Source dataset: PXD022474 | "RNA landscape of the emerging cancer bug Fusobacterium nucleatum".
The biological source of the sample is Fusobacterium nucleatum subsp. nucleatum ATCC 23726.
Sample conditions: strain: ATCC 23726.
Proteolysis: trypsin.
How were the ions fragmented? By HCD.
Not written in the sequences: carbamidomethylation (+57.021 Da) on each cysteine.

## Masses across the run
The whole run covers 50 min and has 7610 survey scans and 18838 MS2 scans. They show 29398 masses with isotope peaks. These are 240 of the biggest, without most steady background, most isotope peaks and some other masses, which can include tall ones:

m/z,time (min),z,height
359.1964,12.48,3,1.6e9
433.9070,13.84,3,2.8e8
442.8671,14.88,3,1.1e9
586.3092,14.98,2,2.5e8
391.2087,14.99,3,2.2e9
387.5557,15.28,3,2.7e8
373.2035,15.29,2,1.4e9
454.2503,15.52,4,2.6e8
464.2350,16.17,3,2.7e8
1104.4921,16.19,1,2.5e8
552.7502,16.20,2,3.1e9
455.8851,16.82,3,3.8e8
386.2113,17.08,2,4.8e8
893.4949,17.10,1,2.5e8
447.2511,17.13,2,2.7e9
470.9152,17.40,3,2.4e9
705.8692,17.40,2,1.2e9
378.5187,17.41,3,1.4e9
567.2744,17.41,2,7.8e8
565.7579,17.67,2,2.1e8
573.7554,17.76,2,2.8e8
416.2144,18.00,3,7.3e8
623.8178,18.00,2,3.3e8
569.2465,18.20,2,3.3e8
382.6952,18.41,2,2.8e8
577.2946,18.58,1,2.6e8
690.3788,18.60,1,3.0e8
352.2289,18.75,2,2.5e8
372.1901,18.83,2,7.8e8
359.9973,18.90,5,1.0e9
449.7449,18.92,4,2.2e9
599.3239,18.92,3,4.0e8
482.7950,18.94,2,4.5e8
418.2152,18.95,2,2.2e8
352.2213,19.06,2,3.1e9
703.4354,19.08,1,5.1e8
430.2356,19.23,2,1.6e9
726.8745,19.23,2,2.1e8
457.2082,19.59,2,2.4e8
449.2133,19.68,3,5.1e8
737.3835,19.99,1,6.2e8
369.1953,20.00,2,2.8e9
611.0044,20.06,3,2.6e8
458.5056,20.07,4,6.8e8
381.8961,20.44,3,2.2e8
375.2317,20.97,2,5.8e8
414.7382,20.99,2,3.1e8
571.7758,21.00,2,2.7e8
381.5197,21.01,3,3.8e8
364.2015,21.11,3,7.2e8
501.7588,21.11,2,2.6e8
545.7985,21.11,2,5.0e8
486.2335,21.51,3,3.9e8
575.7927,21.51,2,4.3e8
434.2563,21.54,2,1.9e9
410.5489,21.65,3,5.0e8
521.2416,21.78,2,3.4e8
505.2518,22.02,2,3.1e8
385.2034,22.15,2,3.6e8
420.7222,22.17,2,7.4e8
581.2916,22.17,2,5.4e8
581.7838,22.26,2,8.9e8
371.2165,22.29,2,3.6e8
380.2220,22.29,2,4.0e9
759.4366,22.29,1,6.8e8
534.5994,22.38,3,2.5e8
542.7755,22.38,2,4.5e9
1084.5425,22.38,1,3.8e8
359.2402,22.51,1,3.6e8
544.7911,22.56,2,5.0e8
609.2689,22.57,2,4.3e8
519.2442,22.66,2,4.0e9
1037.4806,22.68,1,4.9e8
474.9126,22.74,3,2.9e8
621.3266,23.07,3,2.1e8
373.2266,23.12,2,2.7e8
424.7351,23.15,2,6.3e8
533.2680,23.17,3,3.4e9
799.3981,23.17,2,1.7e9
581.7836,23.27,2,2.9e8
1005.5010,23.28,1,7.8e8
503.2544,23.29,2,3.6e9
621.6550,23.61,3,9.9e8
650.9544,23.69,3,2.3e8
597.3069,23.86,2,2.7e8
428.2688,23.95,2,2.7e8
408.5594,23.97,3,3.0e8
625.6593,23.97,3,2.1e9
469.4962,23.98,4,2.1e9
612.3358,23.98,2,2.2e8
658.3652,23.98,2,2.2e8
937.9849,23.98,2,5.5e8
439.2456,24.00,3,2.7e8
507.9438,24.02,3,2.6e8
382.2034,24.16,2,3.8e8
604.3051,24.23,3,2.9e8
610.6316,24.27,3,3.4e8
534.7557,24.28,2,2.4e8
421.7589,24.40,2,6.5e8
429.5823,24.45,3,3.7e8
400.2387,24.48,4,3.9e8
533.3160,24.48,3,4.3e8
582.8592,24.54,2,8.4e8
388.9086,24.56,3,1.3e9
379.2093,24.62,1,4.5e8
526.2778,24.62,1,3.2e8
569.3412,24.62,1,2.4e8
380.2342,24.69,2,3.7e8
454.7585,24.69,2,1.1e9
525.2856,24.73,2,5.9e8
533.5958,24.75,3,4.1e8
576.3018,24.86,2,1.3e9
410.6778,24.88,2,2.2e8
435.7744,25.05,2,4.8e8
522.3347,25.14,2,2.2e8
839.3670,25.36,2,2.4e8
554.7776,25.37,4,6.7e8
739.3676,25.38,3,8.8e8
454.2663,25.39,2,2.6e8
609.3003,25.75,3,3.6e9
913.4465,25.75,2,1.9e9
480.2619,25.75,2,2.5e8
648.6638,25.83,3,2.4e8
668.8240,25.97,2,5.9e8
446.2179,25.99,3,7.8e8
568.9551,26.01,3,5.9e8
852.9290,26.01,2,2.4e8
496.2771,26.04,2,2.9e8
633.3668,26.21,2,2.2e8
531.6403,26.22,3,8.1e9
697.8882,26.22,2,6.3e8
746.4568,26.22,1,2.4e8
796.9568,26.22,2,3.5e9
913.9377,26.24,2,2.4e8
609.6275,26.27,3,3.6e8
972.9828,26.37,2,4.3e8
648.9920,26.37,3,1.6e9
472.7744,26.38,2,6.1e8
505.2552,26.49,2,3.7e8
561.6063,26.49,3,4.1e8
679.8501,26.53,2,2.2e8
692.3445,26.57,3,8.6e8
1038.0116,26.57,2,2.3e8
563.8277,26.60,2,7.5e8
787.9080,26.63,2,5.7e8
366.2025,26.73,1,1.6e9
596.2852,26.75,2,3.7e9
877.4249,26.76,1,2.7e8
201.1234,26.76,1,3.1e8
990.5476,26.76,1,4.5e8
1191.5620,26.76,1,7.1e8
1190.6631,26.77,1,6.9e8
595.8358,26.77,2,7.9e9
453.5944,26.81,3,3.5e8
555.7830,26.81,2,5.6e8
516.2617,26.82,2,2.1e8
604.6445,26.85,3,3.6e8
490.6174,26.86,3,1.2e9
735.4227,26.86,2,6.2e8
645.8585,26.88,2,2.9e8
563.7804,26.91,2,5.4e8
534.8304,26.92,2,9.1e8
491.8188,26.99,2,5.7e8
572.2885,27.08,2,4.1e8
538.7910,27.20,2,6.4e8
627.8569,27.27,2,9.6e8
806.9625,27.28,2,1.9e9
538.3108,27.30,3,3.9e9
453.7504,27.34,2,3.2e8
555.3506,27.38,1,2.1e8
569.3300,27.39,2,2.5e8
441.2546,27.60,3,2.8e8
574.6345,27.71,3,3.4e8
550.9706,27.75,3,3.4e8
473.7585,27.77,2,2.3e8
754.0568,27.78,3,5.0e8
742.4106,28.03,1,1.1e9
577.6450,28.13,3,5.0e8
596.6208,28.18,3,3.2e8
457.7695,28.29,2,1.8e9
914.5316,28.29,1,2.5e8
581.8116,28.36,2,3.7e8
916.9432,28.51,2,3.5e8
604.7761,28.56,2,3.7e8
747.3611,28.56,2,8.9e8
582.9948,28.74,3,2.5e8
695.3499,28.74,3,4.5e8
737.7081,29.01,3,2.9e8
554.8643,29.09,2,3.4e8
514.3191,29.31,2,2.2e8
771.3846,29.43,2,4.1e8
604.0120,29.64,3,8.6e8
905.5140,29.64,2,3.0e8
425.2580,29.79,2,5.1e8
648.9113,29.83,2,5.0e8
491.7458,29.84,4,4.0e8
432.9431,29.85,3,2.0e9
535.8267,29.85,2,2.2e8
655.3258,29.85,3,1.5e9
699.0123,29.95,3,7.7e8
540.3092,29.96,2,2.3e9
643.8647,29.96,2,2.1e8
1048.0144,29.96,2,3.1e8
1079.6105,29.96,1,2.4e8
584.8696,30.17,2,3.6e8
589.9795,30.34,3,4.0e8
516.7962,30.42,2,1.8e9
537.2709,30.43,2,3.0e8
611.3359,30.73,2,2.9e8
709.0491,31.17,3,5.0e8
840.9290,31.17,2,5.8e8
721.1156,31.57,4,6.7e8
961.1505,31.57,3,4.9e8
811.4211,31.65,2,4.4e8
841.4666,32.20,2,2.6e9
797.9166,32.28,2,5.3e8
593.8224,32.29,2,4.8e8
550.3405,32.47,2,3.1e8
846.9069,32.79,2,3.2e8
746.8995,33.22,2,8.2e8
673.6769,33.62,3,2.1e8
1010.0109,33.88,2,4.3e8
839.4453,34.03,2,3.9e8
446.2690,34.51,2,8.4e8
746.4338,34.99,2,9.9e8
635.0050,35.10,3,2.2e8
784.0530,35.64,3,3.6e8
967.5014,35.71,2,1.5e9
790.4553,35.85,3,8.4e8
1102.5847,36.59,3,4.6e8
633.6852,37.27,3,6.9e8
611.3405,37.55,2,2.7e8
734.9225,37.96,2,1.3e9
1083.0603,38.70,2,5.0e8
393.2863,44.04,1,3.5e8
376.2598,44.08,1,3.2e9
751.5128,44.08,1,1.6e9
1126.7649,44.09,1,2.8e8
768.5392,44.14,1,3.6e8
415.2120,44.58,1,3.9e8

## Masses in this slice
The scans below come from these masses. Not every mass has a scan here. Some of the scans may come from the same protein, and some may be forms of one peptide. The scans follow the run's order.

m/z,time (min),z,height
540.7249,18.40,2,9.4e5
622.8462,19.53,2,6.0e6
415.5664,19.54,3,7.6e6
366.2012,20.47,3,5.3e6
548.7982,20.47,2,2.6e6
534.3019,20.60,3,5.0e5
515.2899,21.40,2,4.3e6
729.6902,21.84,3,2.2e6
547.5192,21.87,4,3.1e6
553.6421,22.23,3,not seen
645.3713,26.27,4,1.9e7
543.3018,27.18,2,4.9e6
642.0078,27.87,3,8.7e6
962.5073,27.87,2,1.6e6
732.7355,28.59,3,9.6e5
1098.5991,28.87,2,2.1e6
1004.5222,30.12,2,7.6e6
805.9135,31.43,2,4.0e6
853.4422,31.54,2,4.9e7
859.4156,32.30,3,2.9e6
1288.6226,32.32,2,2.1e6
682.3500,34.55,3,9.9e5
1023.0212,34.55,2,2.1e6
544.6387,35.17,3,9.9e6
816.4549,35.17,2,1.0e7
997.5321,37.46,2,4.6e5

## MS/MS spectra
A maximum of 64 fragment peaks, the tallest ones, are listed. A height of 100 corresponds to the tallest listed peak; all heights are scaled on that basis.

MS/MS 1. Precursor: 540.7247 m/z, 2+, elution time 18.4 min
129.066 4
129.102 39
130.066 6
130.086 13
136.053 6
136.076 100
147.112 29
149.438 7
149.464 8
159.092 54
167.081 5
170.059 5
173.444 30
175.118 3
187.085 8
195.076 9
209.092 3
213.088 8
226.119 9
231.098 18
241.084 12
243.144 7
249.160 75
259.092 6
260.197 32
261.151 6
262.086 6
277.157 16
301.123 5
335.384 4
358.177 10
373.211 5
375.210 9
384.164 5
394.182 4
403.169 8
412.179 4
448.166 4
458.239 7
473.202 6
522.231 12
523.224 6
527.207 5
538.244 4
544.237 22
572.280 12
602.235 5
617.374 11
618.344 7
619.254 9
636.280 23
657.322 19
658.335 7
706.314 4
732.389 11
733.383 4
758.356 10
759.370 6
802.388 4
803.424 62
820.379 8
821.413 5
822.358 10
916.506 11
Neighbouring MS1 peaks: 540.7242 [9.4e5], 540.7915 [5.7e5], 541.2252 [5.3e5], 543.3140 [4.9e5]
Suggested sequence: EEWNM[Oxidation]NNK (0.99)
Protein: Pseudaminic acid synthase (pseI, D5RFF8)
Labelled peaks: 129.102 [y1-H2O]; 130.086 [y1-NH3]; 147.112 [y1]; 159.092 [immonium W]; 231.098 [a2]; 241.084 [b2-H2O]; 243.144 [y2-H2O]; 259.092 [b2]; 261.151 [y2]; 358.177 [y3-NH3]; 403.169 [y6-NH3++]; 448.166 [internal WNM[Oxidation]]; 522.231 [y4]; 572.280 [y5-CH4SO]; 619.254 [y5-NH3]; 636.280 [y5]; 758.356 [y6-CH4SO]; 822.358 [y6]
Probably mixed in: YLADNKDIK (2+, m/z 540.29): 260.197 [y2]; 732.389 [y6]; 803.424 [y7]; 820.379 [b7]; 916.506 [y8]

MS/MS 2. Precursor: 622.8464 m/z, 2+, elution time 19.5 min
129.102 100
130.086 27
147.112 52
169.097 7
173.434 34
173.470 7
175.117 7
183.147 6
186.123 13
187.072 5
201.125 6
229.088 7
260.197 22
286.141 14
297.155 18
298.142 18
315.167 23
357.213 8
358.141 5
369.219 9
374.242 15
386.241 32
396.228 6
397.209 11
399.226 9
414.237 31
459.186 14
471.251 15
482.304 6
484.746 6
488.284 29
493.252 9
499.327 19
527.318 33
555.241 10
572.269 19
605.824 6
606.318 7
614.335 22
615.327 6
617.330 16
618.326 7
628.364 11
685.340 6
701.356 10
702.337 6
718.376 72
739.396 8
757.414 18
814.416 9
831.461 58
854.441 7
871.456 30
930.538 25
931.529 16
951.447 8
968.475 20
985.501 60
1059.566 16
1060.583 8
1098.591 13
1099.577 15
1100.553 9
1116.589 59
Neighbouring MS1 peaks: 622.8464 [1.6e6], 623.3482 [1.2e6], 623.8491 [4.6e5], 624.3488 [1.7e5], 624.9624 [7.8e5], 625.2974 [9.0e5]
Suggested sequence: KGEVITENNIK (0.99)
Protein: Pseudaminic acid synthase (pseI, D5RFF8)
Labelled peaks: 129.102 [y1-H2O]; 130.086 [y1-NH3]; 147.112 [y1]; 169.097 [b2-NH3]; 186.123 [b2]; 187.072 [internal GE]; 260.197 [y2]; 286.141 [internal GEV]; 297.155 [b3-H2O]; 298.142 [b3-NH3]; 315.167 [b3]; 357.213 [y3-NH3]; 374.242 [y3]; 386.241 [a4]; 396.228 [b4-H2O]; 397.209 [b4-NH3]; 399.226 [internal GEVI]; 414.237 [b4]; 459.186 [internal TENN]; 471.251 [y4-NH3]; 484.746 [b9-NH3++]; 488.284 [y4]; 493.252 [b9++]; 499.327 [a5]; 527.318 [b5]; 614.335 [prec-NH3++]; 617.330 [y5]; 628.364 [b6]; 701.356 [y6-NH3]; 718.376 [y6]; 739.396 [b7-H2O]; 757.414 [b7]; 814.416 [y7-NH3]; 831.461 [y7]; 854.441 [b8-NH3]; 871.456 [b8]; 930.538 [y8]; 968.475 [b9-NH3]; 985.501 [b9]; 1059.566 [y9]; 1098.591 [b10]; 1099.577 [y10-NH3]; 1116.589 [y10]

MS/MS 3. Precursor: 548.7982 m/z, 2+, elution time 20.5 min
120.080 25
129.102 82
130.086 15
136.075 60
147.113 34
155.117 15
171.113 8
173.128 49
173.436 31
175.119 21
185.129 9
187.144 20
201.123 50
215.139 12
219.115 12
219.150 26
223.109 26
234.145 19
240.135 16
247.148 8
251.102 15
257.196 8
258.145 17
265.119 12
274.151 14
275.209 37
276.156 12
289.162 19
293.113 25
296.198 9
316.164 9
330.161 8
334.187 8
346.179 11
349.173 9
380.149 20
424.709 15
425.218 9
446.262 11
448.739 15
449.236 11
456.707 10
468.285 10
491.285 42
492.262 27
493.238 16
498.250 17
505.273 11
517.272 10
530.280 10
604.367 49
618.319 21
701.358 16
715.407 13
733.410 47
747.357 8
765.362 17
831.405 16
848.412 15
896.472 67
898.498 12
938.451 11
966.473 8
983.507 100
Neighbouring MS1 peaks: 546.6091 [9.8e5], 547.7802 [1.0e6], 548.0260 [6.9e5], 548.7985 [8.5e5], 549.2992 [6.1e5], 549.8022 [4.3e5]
Suggested sequence: ISYEISEKK (0.99)
Protein: Pseudaminic acid synthase (pseI, D5RFF8)
Labelled peaks: 129.102 [y1-H2O]; 130.086 [y1-NH3]; 136.075 [immonium Y]; 147.113 [y1]; 173.128 [a2]; 201.123 [b2]; 223.109 [internal SY-CO]; 240.135 [internal EK-H2O]; 251.102 [internal SY]; 257.196 [y2-H2O]; 258.145 [internal EK]; 265.119 [internal YE-CO]; 275.209 [y2]; 293.113 [internal YE]; 346.179 [b3-H2O]; 380.149 [internal SYE]; 448.739 [y7++]; 491.285 [y4]; 492.262 [y8++]; 604.367 [y5]; 715.407 [y6-H2O]; 733.410 [y6]; 896.472 [y7]; 966.473 [y8-NH3]; 983.507 [y8]

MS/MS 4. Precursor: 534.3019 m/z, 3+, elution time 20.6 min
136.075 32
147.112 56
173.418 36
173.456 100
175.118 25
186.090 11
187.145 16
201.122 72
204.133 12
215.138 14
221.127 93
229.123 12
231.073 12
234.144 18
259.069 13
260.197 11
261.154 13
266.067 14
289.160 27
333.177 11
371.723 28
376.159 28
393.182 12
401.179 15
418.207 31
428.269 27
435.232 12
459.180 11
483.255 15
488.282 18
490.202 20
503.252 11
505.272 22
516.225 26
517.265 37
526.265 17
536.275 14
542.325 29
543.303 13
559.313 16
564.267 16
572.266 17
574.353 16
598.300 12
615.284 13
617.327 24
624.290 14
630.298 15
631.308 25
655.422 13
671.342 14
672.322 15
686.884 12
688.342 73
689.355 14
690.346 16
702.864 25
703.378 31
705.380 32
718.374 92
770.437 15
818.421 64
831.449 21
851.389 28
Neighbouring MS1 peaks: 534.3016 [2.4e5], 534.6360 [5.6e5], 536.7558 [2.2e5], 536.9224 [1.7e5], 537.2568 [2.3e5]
Against scan 2, the neutral mass is about 356.21 Da heavier. Shared peaks include scan 2's y1, y2, y4, y5, y6 and y7. Moved by the same mass, divided by the ion's charge: that scan's b2 to 542.325 (b5 here), b4 to 770.437 (b7 here), b9++ to 671.342 (b12++ here).
Suggested sequence: DIKKGEVITENNIK (0.99)
Protein: Pseudaminic acid synthase (pseI, D5RFF8)
Labelled peaks: 147.112 [y1]; 201.122 [a2]; 260.197 [y2]; 459.180 [internal TENN]; 488.282 [y4]; 542.325 [b5]; 617.327 [y5]; 671.342 [b12++]; 686.884 [y12++]; 718.374 [y6]; 770.437 [b7]; 831.449 [y7]

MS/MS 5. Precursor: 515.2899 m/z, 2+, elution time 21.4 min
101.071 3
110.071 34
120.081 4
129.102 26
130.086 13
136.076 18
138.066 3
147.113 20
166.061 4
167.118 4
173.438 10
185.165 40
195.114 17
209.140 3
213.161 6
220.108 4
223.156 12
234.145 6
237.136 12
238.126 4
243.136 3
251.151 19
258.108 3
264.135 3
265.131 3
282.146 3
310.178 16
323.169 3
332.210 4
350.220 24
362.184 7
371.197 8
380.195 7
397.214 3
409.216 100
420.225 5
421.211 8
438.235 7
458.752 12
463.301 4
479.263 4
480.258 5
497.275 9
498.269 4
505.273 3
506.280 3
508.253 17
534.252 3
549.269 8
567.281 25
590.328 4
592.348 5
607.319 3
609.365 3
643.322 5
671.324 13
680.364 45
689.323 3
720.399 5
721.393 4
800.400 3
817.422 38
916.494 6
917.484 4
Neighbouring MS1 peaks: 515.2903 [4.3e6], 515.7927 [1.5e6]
Suggested sequence: IVHLEQYK (0.99)
Protein: ABC transporter, ATP-binding protein (HMPREF0397_0119, D5RA84)
Labelled peaks: 101.071 [immonium Q]; 110.071 [immonium H]; 129.102 [y1-H2O]; 130.086 [y1-NH3]; 136.076 [immonium Y]; 147.113 [y1]; 185.165 [a2]; 209.140 [internal VH-CO]; 213.161 [b2]; 223.156 [internal HL-CO]; 237.136 [internal VH]; 243.136 [internal LE]; 251.151 [internal HL]; 258.108 [internal EQ]; 310.178 [y2]; 332.210 [b3-H2O]; 350.220 [b3]; 362.184 [internal HLE-H2O]; 371.197 [internal LEQ]; 380.195 [internal HLE]; 409.216 [y6++]; 420.225 [y3-H2O]; 421.211 [y3-NH3]; 438.235 [y3]; 458.752 [y7++]; 463.301 [b4]; 479.263 [internal VHLE]; 506.280 [prec-H2O++]; 508.253 [internal HLEQ]; 549.269 [y4-H2O]; 567.281 [y4]; 592.348 [b5]; 680.364 [y5]; 720.399 [b6]; 800.400 [y6-NH3]; 817.422 [y6]; 916.494 [y7]

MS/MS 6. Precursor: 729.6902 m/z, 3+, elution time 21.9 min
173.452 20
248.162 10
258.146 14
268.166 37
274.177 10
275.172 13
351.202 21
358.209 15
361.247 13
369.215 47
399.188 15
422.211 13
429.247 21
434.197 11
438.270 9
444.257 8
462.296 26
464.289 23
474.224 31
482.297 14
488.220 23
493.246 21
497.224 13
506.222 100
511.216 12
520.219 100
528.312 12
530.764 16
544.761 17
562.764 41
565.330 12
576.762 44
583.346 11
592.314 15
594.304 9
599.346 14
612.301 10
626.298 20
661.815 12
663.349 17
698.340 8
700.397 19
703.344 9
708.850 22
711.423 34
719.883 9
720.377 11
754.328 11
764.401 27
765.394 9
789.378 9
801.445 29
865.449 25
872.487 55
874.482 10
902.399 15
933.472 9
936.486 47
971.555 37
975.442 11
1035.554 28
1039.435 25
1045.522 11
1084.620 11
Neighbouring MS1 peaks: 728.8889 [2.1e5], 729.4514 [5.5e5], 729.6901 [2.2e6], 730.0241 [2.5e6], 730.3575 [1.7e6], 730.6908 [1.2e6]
Suggested sequence: SGLSDHTM[Oxidation]GHLVATTAVAM[Oxidation]GAK (0.99)
Protein: Pseudaminic acid synthase (pseI, D5RFF8)
Labelled peaks: 258.146 [b3]; 275.172 [y3]; 358.209 [y4-CH4SO]; 422.211 [y4]; 429.247 [y5-CH4SO]; 493.246 [y5]; 511.216 [b10-H2O++]; 520.219 [b10++]; 576.762 [b11++]; 592.314 [y6]; 626.298 [b12++]; 661.815 [b13++]; 663.349 [y7]; 764.401 [y8]; 789.378 [b16-H2O++]; 801.445 [y9-CH4SO]; 865.449 [y9]; 872.487 [y10-CH4SO]; 936.486 [y10]; 971.555 [y11-CH4SO]; 1035.554 [y11]; 1039.435 [b10]

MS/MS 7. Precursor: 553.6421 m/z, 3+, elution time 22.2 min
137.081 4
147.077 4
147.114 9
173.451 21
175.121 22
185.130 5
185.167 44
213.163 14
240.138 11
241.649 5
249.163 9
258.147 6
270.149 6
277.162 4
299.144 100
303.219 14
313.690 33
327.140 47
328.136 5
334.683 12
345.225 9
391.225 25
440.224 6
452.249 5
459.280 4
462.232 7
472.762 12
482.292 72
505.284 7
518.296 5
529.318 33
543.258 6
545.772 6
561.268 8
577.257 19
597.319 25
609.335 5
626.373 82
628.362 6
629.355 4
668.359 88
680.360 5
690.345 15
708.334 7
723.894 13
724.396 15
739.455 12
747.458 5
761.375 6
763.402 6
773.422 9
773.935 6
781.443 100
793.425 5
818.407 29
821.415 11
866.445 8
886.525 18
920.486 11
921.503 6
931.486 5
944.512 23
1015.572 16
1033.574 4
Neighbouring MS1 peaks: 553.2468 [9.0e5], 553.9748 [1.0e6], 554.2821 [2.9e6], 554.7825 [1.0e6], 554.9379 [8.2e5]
Suggested sequence: LVSSEKEFLPPEKR (0.99)
Protein: ABC transporter, ATP-binding protein (HMPREF0397_0119, D5RA84)
Labelled peaks: 175.121 [y1]; 185.167 [a2]; 213.163 [b2]; 303.219 [y2]; 313.690 [y5++]; 529.318 [y4]; 626.373 [y5]; 723.894 [y12++]; 724.396 [y12++ 13C]; 739.455 [y6]; 773.422 [y13++]; 886.525 [y7]; 920.486 [b8]; 1015.572 [y8]; 1033.574 [b9]

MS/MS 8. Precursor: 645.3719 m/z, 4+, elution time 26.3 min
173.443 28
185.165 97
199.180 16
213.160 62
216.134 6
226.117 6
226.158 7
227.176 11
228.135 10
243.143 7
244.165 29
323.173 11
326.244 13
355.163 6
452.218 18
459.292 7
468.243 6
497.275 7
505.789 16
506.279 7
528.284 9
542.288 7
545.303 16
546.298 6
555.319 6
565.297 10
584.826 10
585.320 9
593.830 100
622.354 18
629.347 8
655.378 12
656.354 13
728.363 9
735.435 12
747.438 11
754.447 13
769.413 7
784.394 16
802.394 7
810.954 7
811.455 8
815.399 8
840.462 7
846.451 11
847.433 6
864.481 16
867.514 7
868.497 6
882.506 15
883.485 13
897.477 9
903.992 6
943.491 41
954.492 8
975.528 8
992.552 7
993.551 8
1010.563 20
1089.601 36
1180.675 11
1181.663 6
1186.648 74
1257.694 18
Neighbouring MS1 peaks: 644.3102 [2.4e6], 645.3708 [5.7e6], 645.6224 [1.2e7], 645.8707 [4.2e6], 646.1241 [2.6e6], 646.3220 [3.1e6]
Suggested sequence: IVLINKGEVQQVAPPQEIYSKPK (0.99)
Protein: ABC transporter, ATP-binding protein (HMPREF0397_0119, D5RA84)
Labelled peaks: 185.165 [a2]; 199.180 [internal LI-CO]; 213.160 [b2]; 216.134 [internal SK]; 226.117 [internal PQ]; 227.176 [internal LI]; 228.135 [internal IN]; 244.165 [y2]; 323.173 [internal PPQ]; 326.244 [b3]; 355.163 [internal PQE]; 459.292 [y4]; 468.243 [internal PQEI]; 545.303 [y9++]; 565.297 [internal PPQEI]; 584.826 [y10-H2O++]; 585.320 [y10-NH3++]; 593.830 [y10++]; 622.354 [y5]; 629.347 [y11++]; 728.363 [internal PPQEIY]; 735.435 [y6]; 811.455 [b22+++]; 864.481 [y7]; 975.528 [y8-NH3]; 992.552 [y8]; 993.551 [y8 13C]; 1089.601 [y9]; 1186.648 [y10]; 1257.694 [y11]

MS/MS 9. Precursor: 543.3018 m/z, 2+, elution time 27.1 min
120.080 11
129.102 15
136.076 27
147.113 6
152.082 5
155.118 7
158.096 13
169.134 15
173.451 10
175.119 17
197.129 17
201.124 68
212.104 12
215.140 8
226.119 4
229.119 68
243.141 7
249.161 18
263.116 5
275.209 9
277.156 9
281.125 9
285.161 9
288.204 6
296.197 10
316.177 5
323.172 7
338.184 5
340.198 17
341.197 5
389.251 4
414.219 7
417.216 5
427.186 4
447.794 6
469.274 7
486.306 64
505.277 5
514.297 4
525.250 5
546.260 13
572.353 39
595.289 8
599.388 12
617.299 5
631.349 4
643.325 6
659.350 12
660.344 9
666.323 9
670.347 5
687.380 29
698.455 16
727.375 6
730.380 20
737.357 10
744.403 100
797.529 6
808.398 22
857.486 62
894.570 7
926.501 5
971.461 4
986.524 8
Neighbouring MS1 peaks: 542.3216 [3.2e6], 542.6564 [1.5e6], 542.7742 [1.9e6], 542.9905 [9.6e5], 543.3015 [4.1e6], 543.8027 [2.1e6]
Suggested sequence: VEIGN[Deamidated]GNILR (0.98)
Protein: ABC transporter, ATP-binding protein (HMPREF0397_0119, D5RA84)
Labelled peaks: 175.119 [y1]; 201.124 [a2]; 229.119 [b2]; 288.204 [y2]; 572.353 [y5]; 670.347 [y6-NH3]; 687.380 [y6]; 727.375 [y7-NH3]; 744.403 [y7]; 857.486 [y8]; 986.524 [y9]

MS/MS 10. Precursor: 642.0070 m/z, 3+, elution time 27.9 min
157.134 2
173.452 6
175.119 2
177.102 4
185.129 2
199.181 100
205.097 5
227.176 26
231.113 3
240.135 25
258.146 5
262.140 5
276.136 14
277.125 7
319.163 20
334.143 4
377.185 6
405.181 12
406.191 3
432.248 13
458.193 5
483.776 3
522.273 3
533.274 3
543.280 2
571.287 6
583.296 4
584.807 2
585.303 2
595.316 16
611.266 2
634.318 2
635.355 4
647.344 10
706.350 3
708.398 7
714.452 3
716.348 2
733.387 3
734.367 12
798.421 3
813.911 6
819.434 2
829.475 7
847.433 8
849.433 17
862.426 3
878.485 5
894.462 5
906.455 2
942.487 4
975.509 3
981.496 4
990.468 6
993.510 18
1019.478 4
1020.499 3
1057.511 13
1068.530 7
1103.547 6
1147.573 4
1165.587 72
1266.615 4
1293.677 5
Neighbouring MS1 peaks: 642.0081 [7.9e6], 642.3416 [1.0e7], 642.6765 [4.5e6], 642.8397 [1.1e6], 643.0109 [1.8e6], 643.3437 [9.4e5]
Suggested sequence: LIAGFEKPSSGEIYIGDK (0.99)
Protein: ABC transporter, ATP-binding protein (HMPREF0397_0119, D5RA84)
Labelled peaks: 157.134 [internal IA-CO]; 177.102 [internal GF-CO]; 185.129 [internal IA]; 199.181 [a2]; 205.097 [internal GF]; 227.176 [b2]; 240.135 [internal EK-H2O]; 258.146 [internal EK]; 262.140 [y2]; 276.136 [internal AGF]; 319.163 [y3]; 334.143 [internal GFE]; 405.181 [internal AGFE]; 432.248 [y4]; 458.193 [internal PSSGE]; 583.296 [y11++]; 595.316 [y5]; 647.344 [y12++]; 708.398 [y6]; 813.911 [y15++]; 819.434 [y7-H2O]; 849.433 [y16++]; 894.462 [y8]; 981.496 [y9]; 1068.530 [y10]; 1147.573 [y11-H2O]; 1165.587 [y11]; 1293.677 [y12]

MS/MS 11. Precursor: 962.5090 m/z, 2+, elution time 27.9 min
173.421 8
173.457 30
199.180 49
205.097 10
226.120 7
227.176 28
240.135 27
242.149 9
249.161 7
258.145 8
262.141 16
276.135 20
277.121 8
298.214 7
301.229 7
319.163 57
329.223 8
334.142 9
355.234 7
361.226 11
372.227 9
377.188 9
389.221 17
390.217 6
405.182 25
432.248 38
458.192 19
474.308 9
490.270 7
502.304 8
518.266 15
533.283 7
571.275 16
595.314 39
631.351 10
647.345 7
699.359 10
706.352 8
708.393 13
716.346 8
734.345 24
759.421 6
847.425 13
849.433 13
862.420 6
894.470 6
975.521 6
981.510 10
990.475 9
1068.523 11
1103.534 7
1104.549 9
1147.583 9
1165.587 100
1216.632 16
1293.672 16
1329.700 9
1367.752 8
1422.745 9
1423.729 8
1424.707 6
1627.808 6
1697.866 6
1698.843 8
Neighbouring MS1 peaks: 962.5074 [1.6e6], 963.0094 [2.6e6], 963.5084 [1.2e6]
Same neutral mass as scan 10, in a different charge state and at about the same time. Recurring here: that scan's y6, y8, y9, y10, y11, y12, y12++ and y16++.
Suggested sequence: LIAGFEKPSSGEIYIGDK (0.99)
Protein: ABC transporter, ATP-binding protein (HMPREF0397_0119, D5RA84)
Labelled peaks: 199.180 [a2]; 205.097 [internal GF]; 227.176 [b2]; 240.135 [internal EK-H2O]; 242.149 [internal IAG]; 258.145 [internal EK]; 262.141 [y2]; 276.135 [internal AGF]; 277.121 [internal FE]; 298.214 [b3]; 319.163 [y3]; 334.142 [internal GFE]; 355.234 [b4]; 389.221 [internal IAGF]; 405.182 [internal AGFE]; 432.248 [y4]; 458.192 [internal PSSGE]; 474.308 [a5]; 502.304 [b5]; 571.275 [internal PSSGEI]; 595.314 [y5]; 631.351 [b6]; 647.345 [y12++]; 708.393 [y6]; 849.433 [y16++]; 894.470 [y8]; 981.510 [y9]; 1068.523 [y10]; 1147.583 [y11-H2O]; 1165.587 [y11]; 1216.632 [b12]; 1293.672 [y12]; 1329.700 [b13]; 1422.745 [y13]; 1697.866 [y16]

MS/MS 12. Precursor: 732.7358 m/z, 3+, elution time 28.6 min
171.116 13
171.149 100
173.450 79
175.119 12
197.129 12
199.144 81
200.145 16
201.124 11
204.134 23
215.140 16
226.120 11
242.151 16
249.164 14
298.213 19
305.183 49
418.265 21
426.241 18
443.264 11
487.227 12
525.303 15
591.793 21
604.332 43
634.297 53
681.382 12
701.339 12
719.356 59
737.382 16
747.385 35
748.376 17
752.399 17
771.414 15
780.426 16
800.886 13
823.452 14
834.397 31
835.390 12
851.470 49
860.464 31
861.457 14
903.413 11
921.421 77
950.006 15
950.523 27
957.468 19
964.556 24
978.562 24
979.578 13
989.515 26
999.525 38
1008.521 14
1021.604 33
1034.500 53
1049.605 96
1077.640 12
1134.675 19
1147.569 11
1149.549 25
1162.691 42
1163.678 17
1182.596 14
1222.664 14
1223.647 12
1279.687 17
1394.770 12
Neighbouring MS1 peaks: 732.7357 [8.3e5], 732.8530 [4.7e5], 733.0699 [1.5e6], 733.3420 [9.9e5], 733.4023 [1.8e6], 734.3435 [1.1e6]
Suggested sequence: VVVAIRPENAILSDDGEITGK (0.99)
Protein: ABC transporter, ATP-binding protein (HMPREF0397_0119, D5RA84)
Labelled peaks: 171.149 [a2]; 197.129 [internal IT-H2O]; 199.144 [b2]; 200.145 [b2 13C]; 201.124 [y4-NH3++]; 204.134 [y2]; 215.140 [internal IT]; 298.213 [b3]; 305.183 [y3]; 418.265 [y4]; 525.303 [b10++]; 604.332 [y6]; 701.339 [y7-H2O]; 719.356 [y7]; 834.397 [y8]; 903.413 [y9-H2O]; 921.421 [y9]; 950.006 [y18++]; 978.562 [b9]; 999.525 [y19++]; 1034.500 [y10]; 1049.605 [b10]; 1147.569 [y11]; 1162.691 [b11]

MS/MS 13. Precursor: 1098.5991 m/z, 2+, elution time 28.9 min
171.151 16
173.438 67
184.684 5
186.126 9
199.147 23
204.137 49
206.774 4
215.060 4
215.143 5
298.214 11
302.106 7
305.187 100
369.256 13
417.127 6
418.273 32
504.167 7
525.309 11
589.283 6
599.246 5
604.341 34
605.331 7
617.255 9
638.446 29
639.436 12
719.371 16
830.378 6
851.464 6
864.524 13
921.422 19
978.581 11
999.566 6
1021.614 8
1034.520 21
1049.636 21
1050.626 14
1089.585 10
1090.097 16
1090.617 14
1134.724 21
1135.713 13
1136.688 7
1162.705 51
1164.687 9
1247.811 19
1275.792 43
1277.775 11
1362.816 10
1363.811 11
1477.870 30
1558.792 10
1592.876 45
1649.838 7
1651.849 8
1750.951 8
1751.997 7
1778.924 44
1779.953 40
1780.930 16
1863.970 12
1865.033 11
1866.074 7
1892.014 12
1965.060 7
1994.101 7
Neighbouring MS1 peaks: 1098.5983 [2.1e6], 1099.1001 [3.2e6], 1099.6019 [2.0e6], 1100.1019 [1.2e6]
The same neutral mass as scan 12, in a different charge state and at about the same time. The peaks in common include scan 12's b11, y2, y3, y4, y6, y7, y9 and y10.
Suggested sequence: VVVAIRPENAILSDDGEITGK (0.99)
Protein: ABC transporter, ATP-binding protein (HMPREF0397_0119, D5RA84)
Labelled peaks: 171.151 [a2]; 186.126 [y2-H2O]; 199.147 [b2]; 204.137 [y2]; 215.143 [internal IT]; 298.214 [b3]; 305.187 [y3]; 369.256 [b4]; 417.127 [internal DDGE]; 418.273 [y4]; 525.309 [b10++]; 604.341 [y6]; 638.446 [b6]; 719.371 [y7]; 864.524 [b8]; 921.422 [y9]; 978.581 [b9]; 1034.520 [y10]; 1049.636 [b10]; 1089.585 [prec-H2O++]; 1090.097 [prec-NH3++]; 1162.705 [b11]; 1275.792 [b12]; 1362.816 [b13]; 1363.811 [b13 13C]; 1477.870 [b14]; 1558.792 [y15]; 1592.876 [b15]; 1750.951 [a17]; 1778.924 [b17]; 1892.014 [b18]

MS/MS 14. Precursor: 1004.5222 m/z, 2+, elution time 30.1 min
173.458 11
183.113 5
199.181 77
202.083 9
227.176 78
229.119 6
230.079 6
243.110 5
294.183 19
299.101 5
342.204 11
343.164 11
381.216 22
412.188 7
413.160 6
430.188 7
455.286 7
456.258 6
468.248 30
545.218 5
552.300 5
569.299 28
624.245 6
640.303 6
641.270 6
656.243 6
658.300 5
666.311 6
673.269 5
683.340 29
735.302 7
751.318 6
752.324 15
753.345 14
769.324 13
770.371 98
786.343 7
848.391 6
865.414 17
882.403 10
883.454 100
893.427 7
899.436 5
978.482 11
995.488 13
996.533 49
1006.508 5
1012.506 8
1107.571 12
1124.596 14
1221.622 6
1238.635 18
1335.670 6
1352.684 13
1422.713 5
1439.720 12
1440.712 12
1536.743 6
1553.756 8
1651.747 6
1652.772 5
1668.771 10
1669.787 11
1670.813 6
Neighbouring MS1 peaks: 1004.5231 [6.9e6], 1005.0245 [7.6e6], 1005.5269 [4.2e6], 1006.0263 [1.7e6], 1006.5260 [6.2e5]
Suggested sequence: ILLDNSNNQILSNTSSFK (0.99)
Protein: ABC transporter, ATP-binding protein (HMPREF0397_0119, D5RA84)
Labelled peaks: 199.181 [a2]; 202.083 [internal NS]; 227.176 [b2]; 229.119 [internal LD]; 230.079 [internal DN]; 243.110 [internal NQ]; 294.183 [y2]; 342.204 [internal LLD]; 343.164 [internal LDN]; 381.216 [y3]; 455.286 [b4]; 468.248 [y4]; 552.300 [b5-NH3]; 569.299 [y5]; 666.311 [y6-NH3]; 683.340 [y6]; 753.345 [y7-NH3]; 770.371 [y7]; 883.454 [y8]; 995.488 [b9-NH3]; 996.533 [y9]; 1012.506 [b9]; 1107.571 [b10-H2O]; 1124.596 [y10]; 1221.622 [y11-NH3]; 1238.635 [y11]; 1335.670 [y12-NH3]; 1352.684 [y12]; 1422.713 [b13-NH3]; 1536.743 [y14-NH3]; 1553.756 [y14]; 1651.747 [y15-NH3]; 1668.771 [y15]; 1669.787 [y15 13C]

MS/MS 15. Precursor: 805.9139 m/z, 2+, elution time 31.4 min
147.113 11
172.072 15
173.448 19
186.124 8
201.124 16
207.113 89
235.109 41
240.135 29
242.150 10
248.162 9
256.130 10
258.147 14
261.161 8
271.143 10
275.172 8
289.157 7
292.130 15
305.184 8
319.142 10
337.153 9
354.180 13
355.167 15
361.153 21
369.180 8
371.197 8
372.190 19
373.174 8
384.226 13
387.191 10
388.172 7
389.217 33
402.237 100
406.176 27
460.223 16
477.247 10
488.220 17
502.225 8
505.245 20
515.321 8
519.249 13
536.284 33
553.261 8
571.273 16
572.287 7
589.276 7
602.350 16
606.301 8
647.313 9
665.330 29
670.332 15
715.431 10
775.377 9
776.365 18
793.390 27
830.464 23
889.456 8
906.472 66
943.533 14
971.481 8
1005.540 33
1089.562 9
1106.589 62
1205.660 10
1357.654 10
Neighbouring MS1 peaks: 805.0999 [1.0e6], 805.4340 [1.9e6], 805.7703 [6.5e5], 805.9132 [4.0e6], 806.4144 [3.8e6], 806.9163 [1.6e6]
Suggested sequence: SFGNVTVLQEFNQK (0.99)
Protein: ABC transporter, ATP-binding protein (HMPREF0397_0119, D5RA84)
Labelled peaks: 147.113 [y1]; 172.072 [internal GN]; 201.124 [internal VT]; 207.113 [a2]; 235.109 [b2]; 242.150 [internal LQ]; 258.147 [y2-NH3]; 271.143 [internal GNV]; 275.172 [y2]; 292.130 [b3]; 319.142 [internal FGN]; 371.197 [internal LQE]; 372.190 [y3-NH3]; 389.217 [y3]; 406.176 [b4]; 477.247 [a5]; 488.220 [b5-NH3]; 505.245 [b5]; 536.284 [y4]; 647.313 [y5-H2O]; 665.330 [y5]; 775.377 [y6-H2O]; 776.365 [y6-NH3]; 793.390 [y6]; 889.456 [y7-NH3]; 906.472 [y7]; 1005.540 [y8]; 1089.562 [y9-NH3]; 1106.589 [y9]; 1205.660 [y10]
Probably mixed in: EKELNERLESEIIDISLPGTK (3+, m/z 805.10): 248.162 [y2]; 305.184 [y3]; 387.191 [b3]; 402.237 [y4]; 515.321 [y5]; 602.350 [y6]; 830.464 [y8]

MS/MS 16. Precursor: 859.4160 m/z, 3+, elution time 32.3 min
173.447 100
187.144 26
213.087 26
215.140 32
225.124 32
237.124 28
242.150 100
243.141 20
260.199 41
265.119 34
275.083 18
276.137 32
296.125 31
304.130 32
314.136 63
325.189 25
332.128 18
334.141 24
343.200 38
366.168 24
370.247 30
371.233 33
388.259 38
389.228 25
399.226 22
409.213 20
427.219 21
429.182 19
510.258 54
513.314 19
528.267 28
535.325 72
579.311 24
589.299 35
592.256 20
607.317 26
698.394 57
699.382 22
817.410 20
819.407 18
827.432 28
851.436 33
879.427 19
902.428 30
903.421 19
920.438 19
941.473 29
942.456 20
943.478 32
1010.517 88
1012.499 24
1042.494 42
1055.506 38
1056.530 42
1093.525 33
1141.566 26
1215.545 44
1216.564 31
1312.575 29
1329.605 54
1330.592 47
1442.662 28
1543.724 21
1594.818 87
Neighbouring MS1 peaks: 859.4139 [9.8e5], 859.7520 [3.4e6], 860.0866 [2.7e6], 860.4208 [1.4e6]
Suggested sequence: IQTYTPDTLTLNCNNEYFQIK (0.99)
Protein: Pseudaminic acid synthase (pseI, D5RFF8)
Labelled peaks: 225.124 [b2-NH3]; 242.150 [b2]; 260.199 [y2]; 296.125 [internal TPD-H2O]; 314.136 [internal TPD]; 325.189 [b3-H2O]; 343.200 [b3]; 366.168 [internal TYT]; 370.247 [y3-H2O]; 371.233 [y3-NH3]; 388.259 [y3]; 427.219 [internal PDTL]; 528.267 [y8++]; 535.325 [y4]; 579.311 [a5]; 589.299 [b5-H2O]; 607.317 [b5]; 698.394 [y5]; 827.432 [y6]; 879.427 [y14++]; 902.428 [b8-H2O]; 903.421 [b8-NH3]; 920.438 [b8]; 941.473 [y7]; 1055.506 [y8]; 1215.545 [y9]; 1312.575 [y10-NH3]; 1329.605 [y10]; 1442.662 [y11]; 1543.724 [y12]

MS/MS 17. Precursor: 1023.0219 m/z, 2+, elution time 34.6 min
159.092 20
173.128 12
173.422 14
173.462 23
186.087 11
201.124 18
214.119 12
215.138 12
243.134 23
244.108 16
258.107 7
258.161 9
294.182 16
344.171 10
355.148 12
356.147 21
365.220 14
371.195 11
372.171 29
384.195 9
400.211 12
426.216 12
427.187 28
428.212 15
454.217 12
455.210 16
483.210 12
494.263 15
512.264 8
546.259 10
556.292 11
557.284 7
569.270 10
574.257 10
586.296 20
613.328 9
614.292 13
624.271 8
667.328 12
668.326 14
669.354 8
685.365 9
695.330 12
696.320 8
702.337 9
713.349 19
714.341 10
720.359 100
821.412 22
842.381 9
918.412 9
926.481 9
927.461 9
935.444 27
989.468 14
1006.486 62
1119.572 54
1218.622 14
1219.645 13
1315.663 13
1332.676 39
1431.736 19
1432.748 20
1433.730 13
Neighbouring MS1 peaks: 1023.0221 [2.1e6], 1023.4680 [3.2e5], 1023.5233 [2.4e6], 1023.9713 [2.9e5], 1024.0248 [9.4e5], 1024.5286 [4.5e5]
Suggested sequence: LEQGWVNVIANTPEEAFK (0.99)
Protein: Urocanate hydratase (hutU, D5RDU2)
Labelled peaks: 159.092 [immonium W]; 186.087 [internal QG]; 214.119 [internal VN]; 215.138 [a2]; 243.134 [b2]; 244.108 [internal GW]; 258.107 [internal EQ]; 294.182 [y2]; 356.147 [internal PEE]; 365.220 [y3]; 371.195 [b3]; 428.212 [b4]; 494.263 [y4]; 586.296 [a5]; 614.292 [b5]; 685.365 [a6]; 702.337 [y6-H2O]; 713.349 [b6]; 720.359 [y6]; 821.412 [y7]; 918.412 [y8-NH3]; 926.481 [b8]; 935.444 [y8]; 989.468 [y9-NH3]; 1006.486 [y9]; 1119.572 [y10]; 1218.622 [y11]; 1315.663 [y12-NH3]; 1332.676 [y12]; 1431.736 [y13]; 1432.748 [y13 13C]

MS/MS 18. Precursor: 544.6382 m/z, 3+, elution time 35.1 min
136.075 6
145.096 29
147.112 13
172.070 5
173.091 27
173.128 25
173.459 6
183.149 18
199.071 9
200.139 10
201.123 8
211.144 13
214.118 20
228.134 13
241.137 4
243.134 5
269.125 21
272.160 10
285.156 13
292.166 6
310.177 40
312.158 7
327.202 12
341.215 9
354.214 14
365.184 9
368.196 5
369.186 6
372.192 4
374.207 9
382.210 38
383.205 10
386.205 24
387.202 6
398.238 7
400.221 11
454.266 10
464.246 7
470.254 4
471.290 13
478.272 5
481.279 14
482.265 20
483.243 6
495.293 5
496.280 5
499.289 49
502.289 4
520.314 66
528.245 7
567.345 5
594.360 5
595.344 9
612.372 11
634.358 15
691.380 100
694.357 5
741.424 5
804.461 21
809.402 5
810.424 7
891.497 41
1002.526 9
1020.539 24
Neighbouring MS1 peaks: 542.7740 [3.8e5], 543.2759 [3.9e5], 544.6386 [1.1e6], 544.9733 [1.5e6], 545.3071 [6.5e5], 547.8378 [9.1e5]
Suggested sequence: TAVNLLESLGNPIYK (0.99)
Protein: Pseudaminic acid synthase (pseI, D5RFF8)
Labelled peaks: 136.075 [immonium Y]; 145.096 [a2]; 147.112 [y1]; 172.070 [internal GN]; 173.091 [b2]; 173.128 [internal SL-CO]; 183.149 [internal PI-CO]; 200.139 [internal NL-CO]; 201.123 [internal SL]; 211.144 [internal PI]; 214.118 [internal VN]; 228.134 [internal NL]; 243.134 [internal LE]; 269.125 [internal GNP]; 272.160 [b3]; 285.156 [internal AVN]; 292.166 [y2-H2O]; 310.177 [y2]; 327.202 [internal VNL]; 368.196 [b4-H2O]; 374.207 [internal PIY]; 382.210 [internal LGNP]; 386.205 [b4]; 398.238 [internal AVNL]; 481.279 [b5-H2O]; 482.265 [b5-NH3]; 499.289 [b5]; 520.314 [y4]; 594.360 [b6-H2O]; 595.344 [b6-NH3]; 612.372 [b6]; 634.358 [y5]; 691.380 [y6]; 804.461 [y7]; 891.497 [y8]; 1002.526 [y9-H2O]; 1020.539 [y9]

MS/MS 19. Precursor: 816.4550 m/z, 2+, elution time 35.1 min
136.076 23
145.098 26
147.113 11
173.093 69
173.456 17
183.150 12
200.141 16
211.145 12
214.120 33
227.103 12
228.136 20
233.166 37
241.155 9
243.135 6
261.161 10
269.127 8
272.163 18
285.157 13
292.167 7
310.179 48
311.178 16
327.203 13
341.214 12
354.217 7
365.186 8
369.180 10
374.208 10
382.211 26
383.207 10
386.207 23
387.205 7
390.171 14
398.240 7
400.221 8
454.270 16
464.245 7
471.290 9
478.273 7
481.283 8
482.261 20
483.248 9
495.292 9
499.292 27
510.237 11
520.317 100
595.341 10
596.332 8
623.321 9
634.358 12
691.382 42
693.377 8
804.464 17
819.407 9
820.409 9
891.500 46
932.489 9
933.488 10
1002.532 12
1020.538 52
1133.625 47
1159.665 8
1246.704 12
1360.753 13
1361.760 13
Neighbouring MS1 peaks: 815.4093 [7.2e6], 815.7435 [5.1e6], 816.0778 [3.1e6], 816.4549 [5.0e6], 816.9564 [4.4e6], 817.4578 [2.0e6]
The same neutral mass as scan 18, in a different charge state and at about the same time. The peaks in common include that scan's y1, y2, y4, y5, y6, y7, y8 and y9.
Suggested sequence: TAVNLLESLGNPIYK (0.99)
Protein: Pseudaminic acid synthase (pseI, D5RFF8)
Labelled peaks: 136.076 [immonium Y]; 145.098 [a2]; 147.113 [y1]; 173.093 [b2]; 183.150 [internal PI-CO]; 200.141 [internal NL-CO]; 211.145 [internal PI]; 214.120 [internal VN]; 228.136 [internal NL]; 243.135 [internal LE]; 269.127 [internal GNP]; 272.163 [b3]; 285.157 [internal AVN]; 292.167 [y2-H2O]; 310.179 [y2]; 327.203 [internal VNL]; 369.180 [b4-NH3]; 374.208 [internal PIY]; 382.211 [internal LGNP]; 386.207 [b4]; 398.240 [internal AVNL]; 481.283 [b5-H2O]; 482.261 [b5-NH3]; 499.292 [b5]; 520.317 [y4]; 595.341 [b6-NH3]; 634.358 [y5]; 691.382 [y6]; 804.464 [y7]; 891.500 [y8]; 1002.532 [y9-H2O]; 1020.538 [y9]; 1133.625 [y10]; 1246.704 [y11]; 1360.753 [y12]; 1361.760 [y12 13C]

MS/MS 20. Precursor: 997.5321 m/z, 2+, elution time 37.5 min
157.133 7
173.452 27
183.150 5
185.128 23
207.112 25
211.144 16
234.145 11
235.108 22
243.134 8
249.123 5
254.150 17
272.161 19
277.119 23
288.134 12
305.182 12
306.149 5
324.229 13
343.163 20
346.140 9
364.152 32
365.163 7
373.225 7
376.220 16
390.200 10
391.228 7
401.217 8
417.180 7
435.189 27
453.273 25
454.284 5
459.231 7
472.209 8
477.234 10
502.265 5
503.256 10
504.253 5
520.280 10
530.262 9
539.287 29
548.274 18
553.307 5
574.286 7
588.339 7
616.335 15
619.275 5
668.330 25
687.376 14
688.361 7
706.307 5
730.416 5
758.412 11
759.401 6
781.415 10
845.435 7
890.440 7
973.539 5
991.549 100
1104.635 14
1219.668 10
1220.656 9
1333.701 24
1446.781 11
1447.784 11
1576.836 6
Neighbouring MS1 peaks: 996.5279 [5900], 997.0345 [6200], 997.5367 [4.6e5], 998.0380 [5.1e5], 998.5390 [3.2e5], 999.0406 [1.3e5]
Suggested sequence: IASFEINDIPLIEYAASK (0.99)
Protein: Pseudaminic acid synthase (pseI, D5RFF8)
Labelled peaks: 157.133 [a2]; 183.150 [internal IP-CO]; 185.128 [b2]; 207.112 [internal SF-CO]; 211.144 [internal IP]; 234.145 [y2]; 235.108 [internal SF]; 243.134 [internal EI]; 249.123 [internal FE-CO]; 254.150 [b3-H2O]; 272.161 [b3]; 277.119 [internal FE]; 305.182 [y3]; 324.229 [internal IPL]; 343.163 [internal IND]; 346.140 [internal SFE-H2O]; 364.152 [internal SFE]; 376.220 [y4]; 401.217 [b4-H2O]; 435.189 [internal ASFE]; 453.273 [internal PLIE]; 472.209 [internal EIND]; 477.234 [internal SFEI]; 520.280 [a5]; 530.262 [b5-H2O]; 539.287 [y5]; 548.274 [b5]; 616.335 [internal PLIEY]; 668.330 [y6]; 687.376 [internal PLIEYA]; 781.415 [y7]; 890.440 [b8]; 973.539 [y9-H2O]; 991.549 [y9]; 1104.635 [y10]; 1219.668 [y11]; 1333.701 [y12]; 1446.781 [y13]; 1447.784 [y13 13C]

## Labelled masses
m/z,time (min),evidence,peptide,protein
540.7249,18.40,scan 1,EEWNM[Oxidation]NNK,pseI
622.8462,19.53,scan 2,KGEVITENNIK,pseI
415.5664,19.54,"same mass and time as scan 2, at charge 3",KGEVITENNIK,pseI
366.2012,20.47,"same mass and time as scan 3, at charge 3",ISYEISEKK,pseI
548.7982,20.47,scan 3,ISYEISEKK,pseI
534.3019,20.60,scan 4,DIKKGEVITENNIK,pseI
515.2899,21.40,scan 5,IVHLEQYK,"ABC transporter, ATP-binding protein (D5RA84)"
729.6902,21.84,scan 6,SGLSDHTM[Oxidation]GHLVATTAVAM[Oxidation]GAK,pseI
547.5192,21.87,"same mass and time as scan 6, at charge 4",SGLSDHTM[Oxidation]GHLVATTAVAM[Oxidation]GAK,pseI
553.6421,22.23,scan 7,LVSSEKEFLPPEKR,"ABC transporter, ATP-binding protein (D5RA84)"
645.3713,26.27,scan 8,IVLINKGEVQQVAPPQEIYSKPK,"ABC transporter, ATP-binding protein (D5RA84)"
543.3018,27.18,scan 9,VEIGN[Deamidated]GNILR,"ABC transporter, ATP-binding protein (D5RA84)"
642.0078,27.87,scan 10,LIAGFEKPSSGEIYIGDK,"ABC transporter, ATP-binding protein (D5RA84)"
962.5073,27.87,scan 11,LIAGFEKPSSGEIYIGDK,"ABC transporter, ATP-binding protein (D5RA84)"
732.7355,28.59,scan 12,VVVAIRPENAILSDDGEITGK,"ABC transporter, ATP-binding protein (D5RA84)"
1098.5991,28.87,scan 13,VVVAIRPENAILSDDGEITGK,"ABC transporter, ATP-binding protein (D5RA84)"
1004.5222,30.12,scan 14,ILLDNSNNQILSNTSSFK,"ABC transporter, ATP-binding protein (D5RA84)"
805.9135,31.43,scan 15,SFGNVTVLQEFNQK,"ABC transporter, ATP-binding protein (D5RA84)"
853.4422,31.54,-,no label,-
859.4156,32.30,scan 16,IQTYTPDTLTLNCNNEYFQIK,pseI
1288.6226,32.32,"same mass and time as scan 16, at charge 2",IQTYTPDTLTLNCNNEYFQIK,pseI
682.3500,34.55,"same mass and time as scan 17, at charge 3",LEQGWVNVIANTPEEAFK,hutU
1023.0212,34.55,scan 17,LEQGWVNVIANTPEEAFK,hutU
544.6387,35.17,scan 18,TAVNLLESLGNPIYK,pseI
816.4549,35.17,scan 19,TAVNLLESLGNPIYK,pseI
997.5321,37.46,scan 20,IASFEINDIPLIEYAASK,pseI

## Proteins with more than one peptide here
- Scans 1, 2, 3, 4, 6, 16, 18, 19 and 20: 8 peptides of Pseudaminic acid synthase (pseI, D5RFF8). These scans cover residues 163-170, 205-225, 271-303, 366-387, 430-438 and 453-466 of its 508 residues.
- Scans 5, 7, 8, 9, 10, 11, 12, 13, 14 and 15: 8 peptides of ABC transporter, ATP-binding protein (HMPREF0397_0119, D5RA84). These scans cover residues 12-25, 48-79, 124-131, 208-230, 253-270, 273-293 and 308-317 of its 356 residues.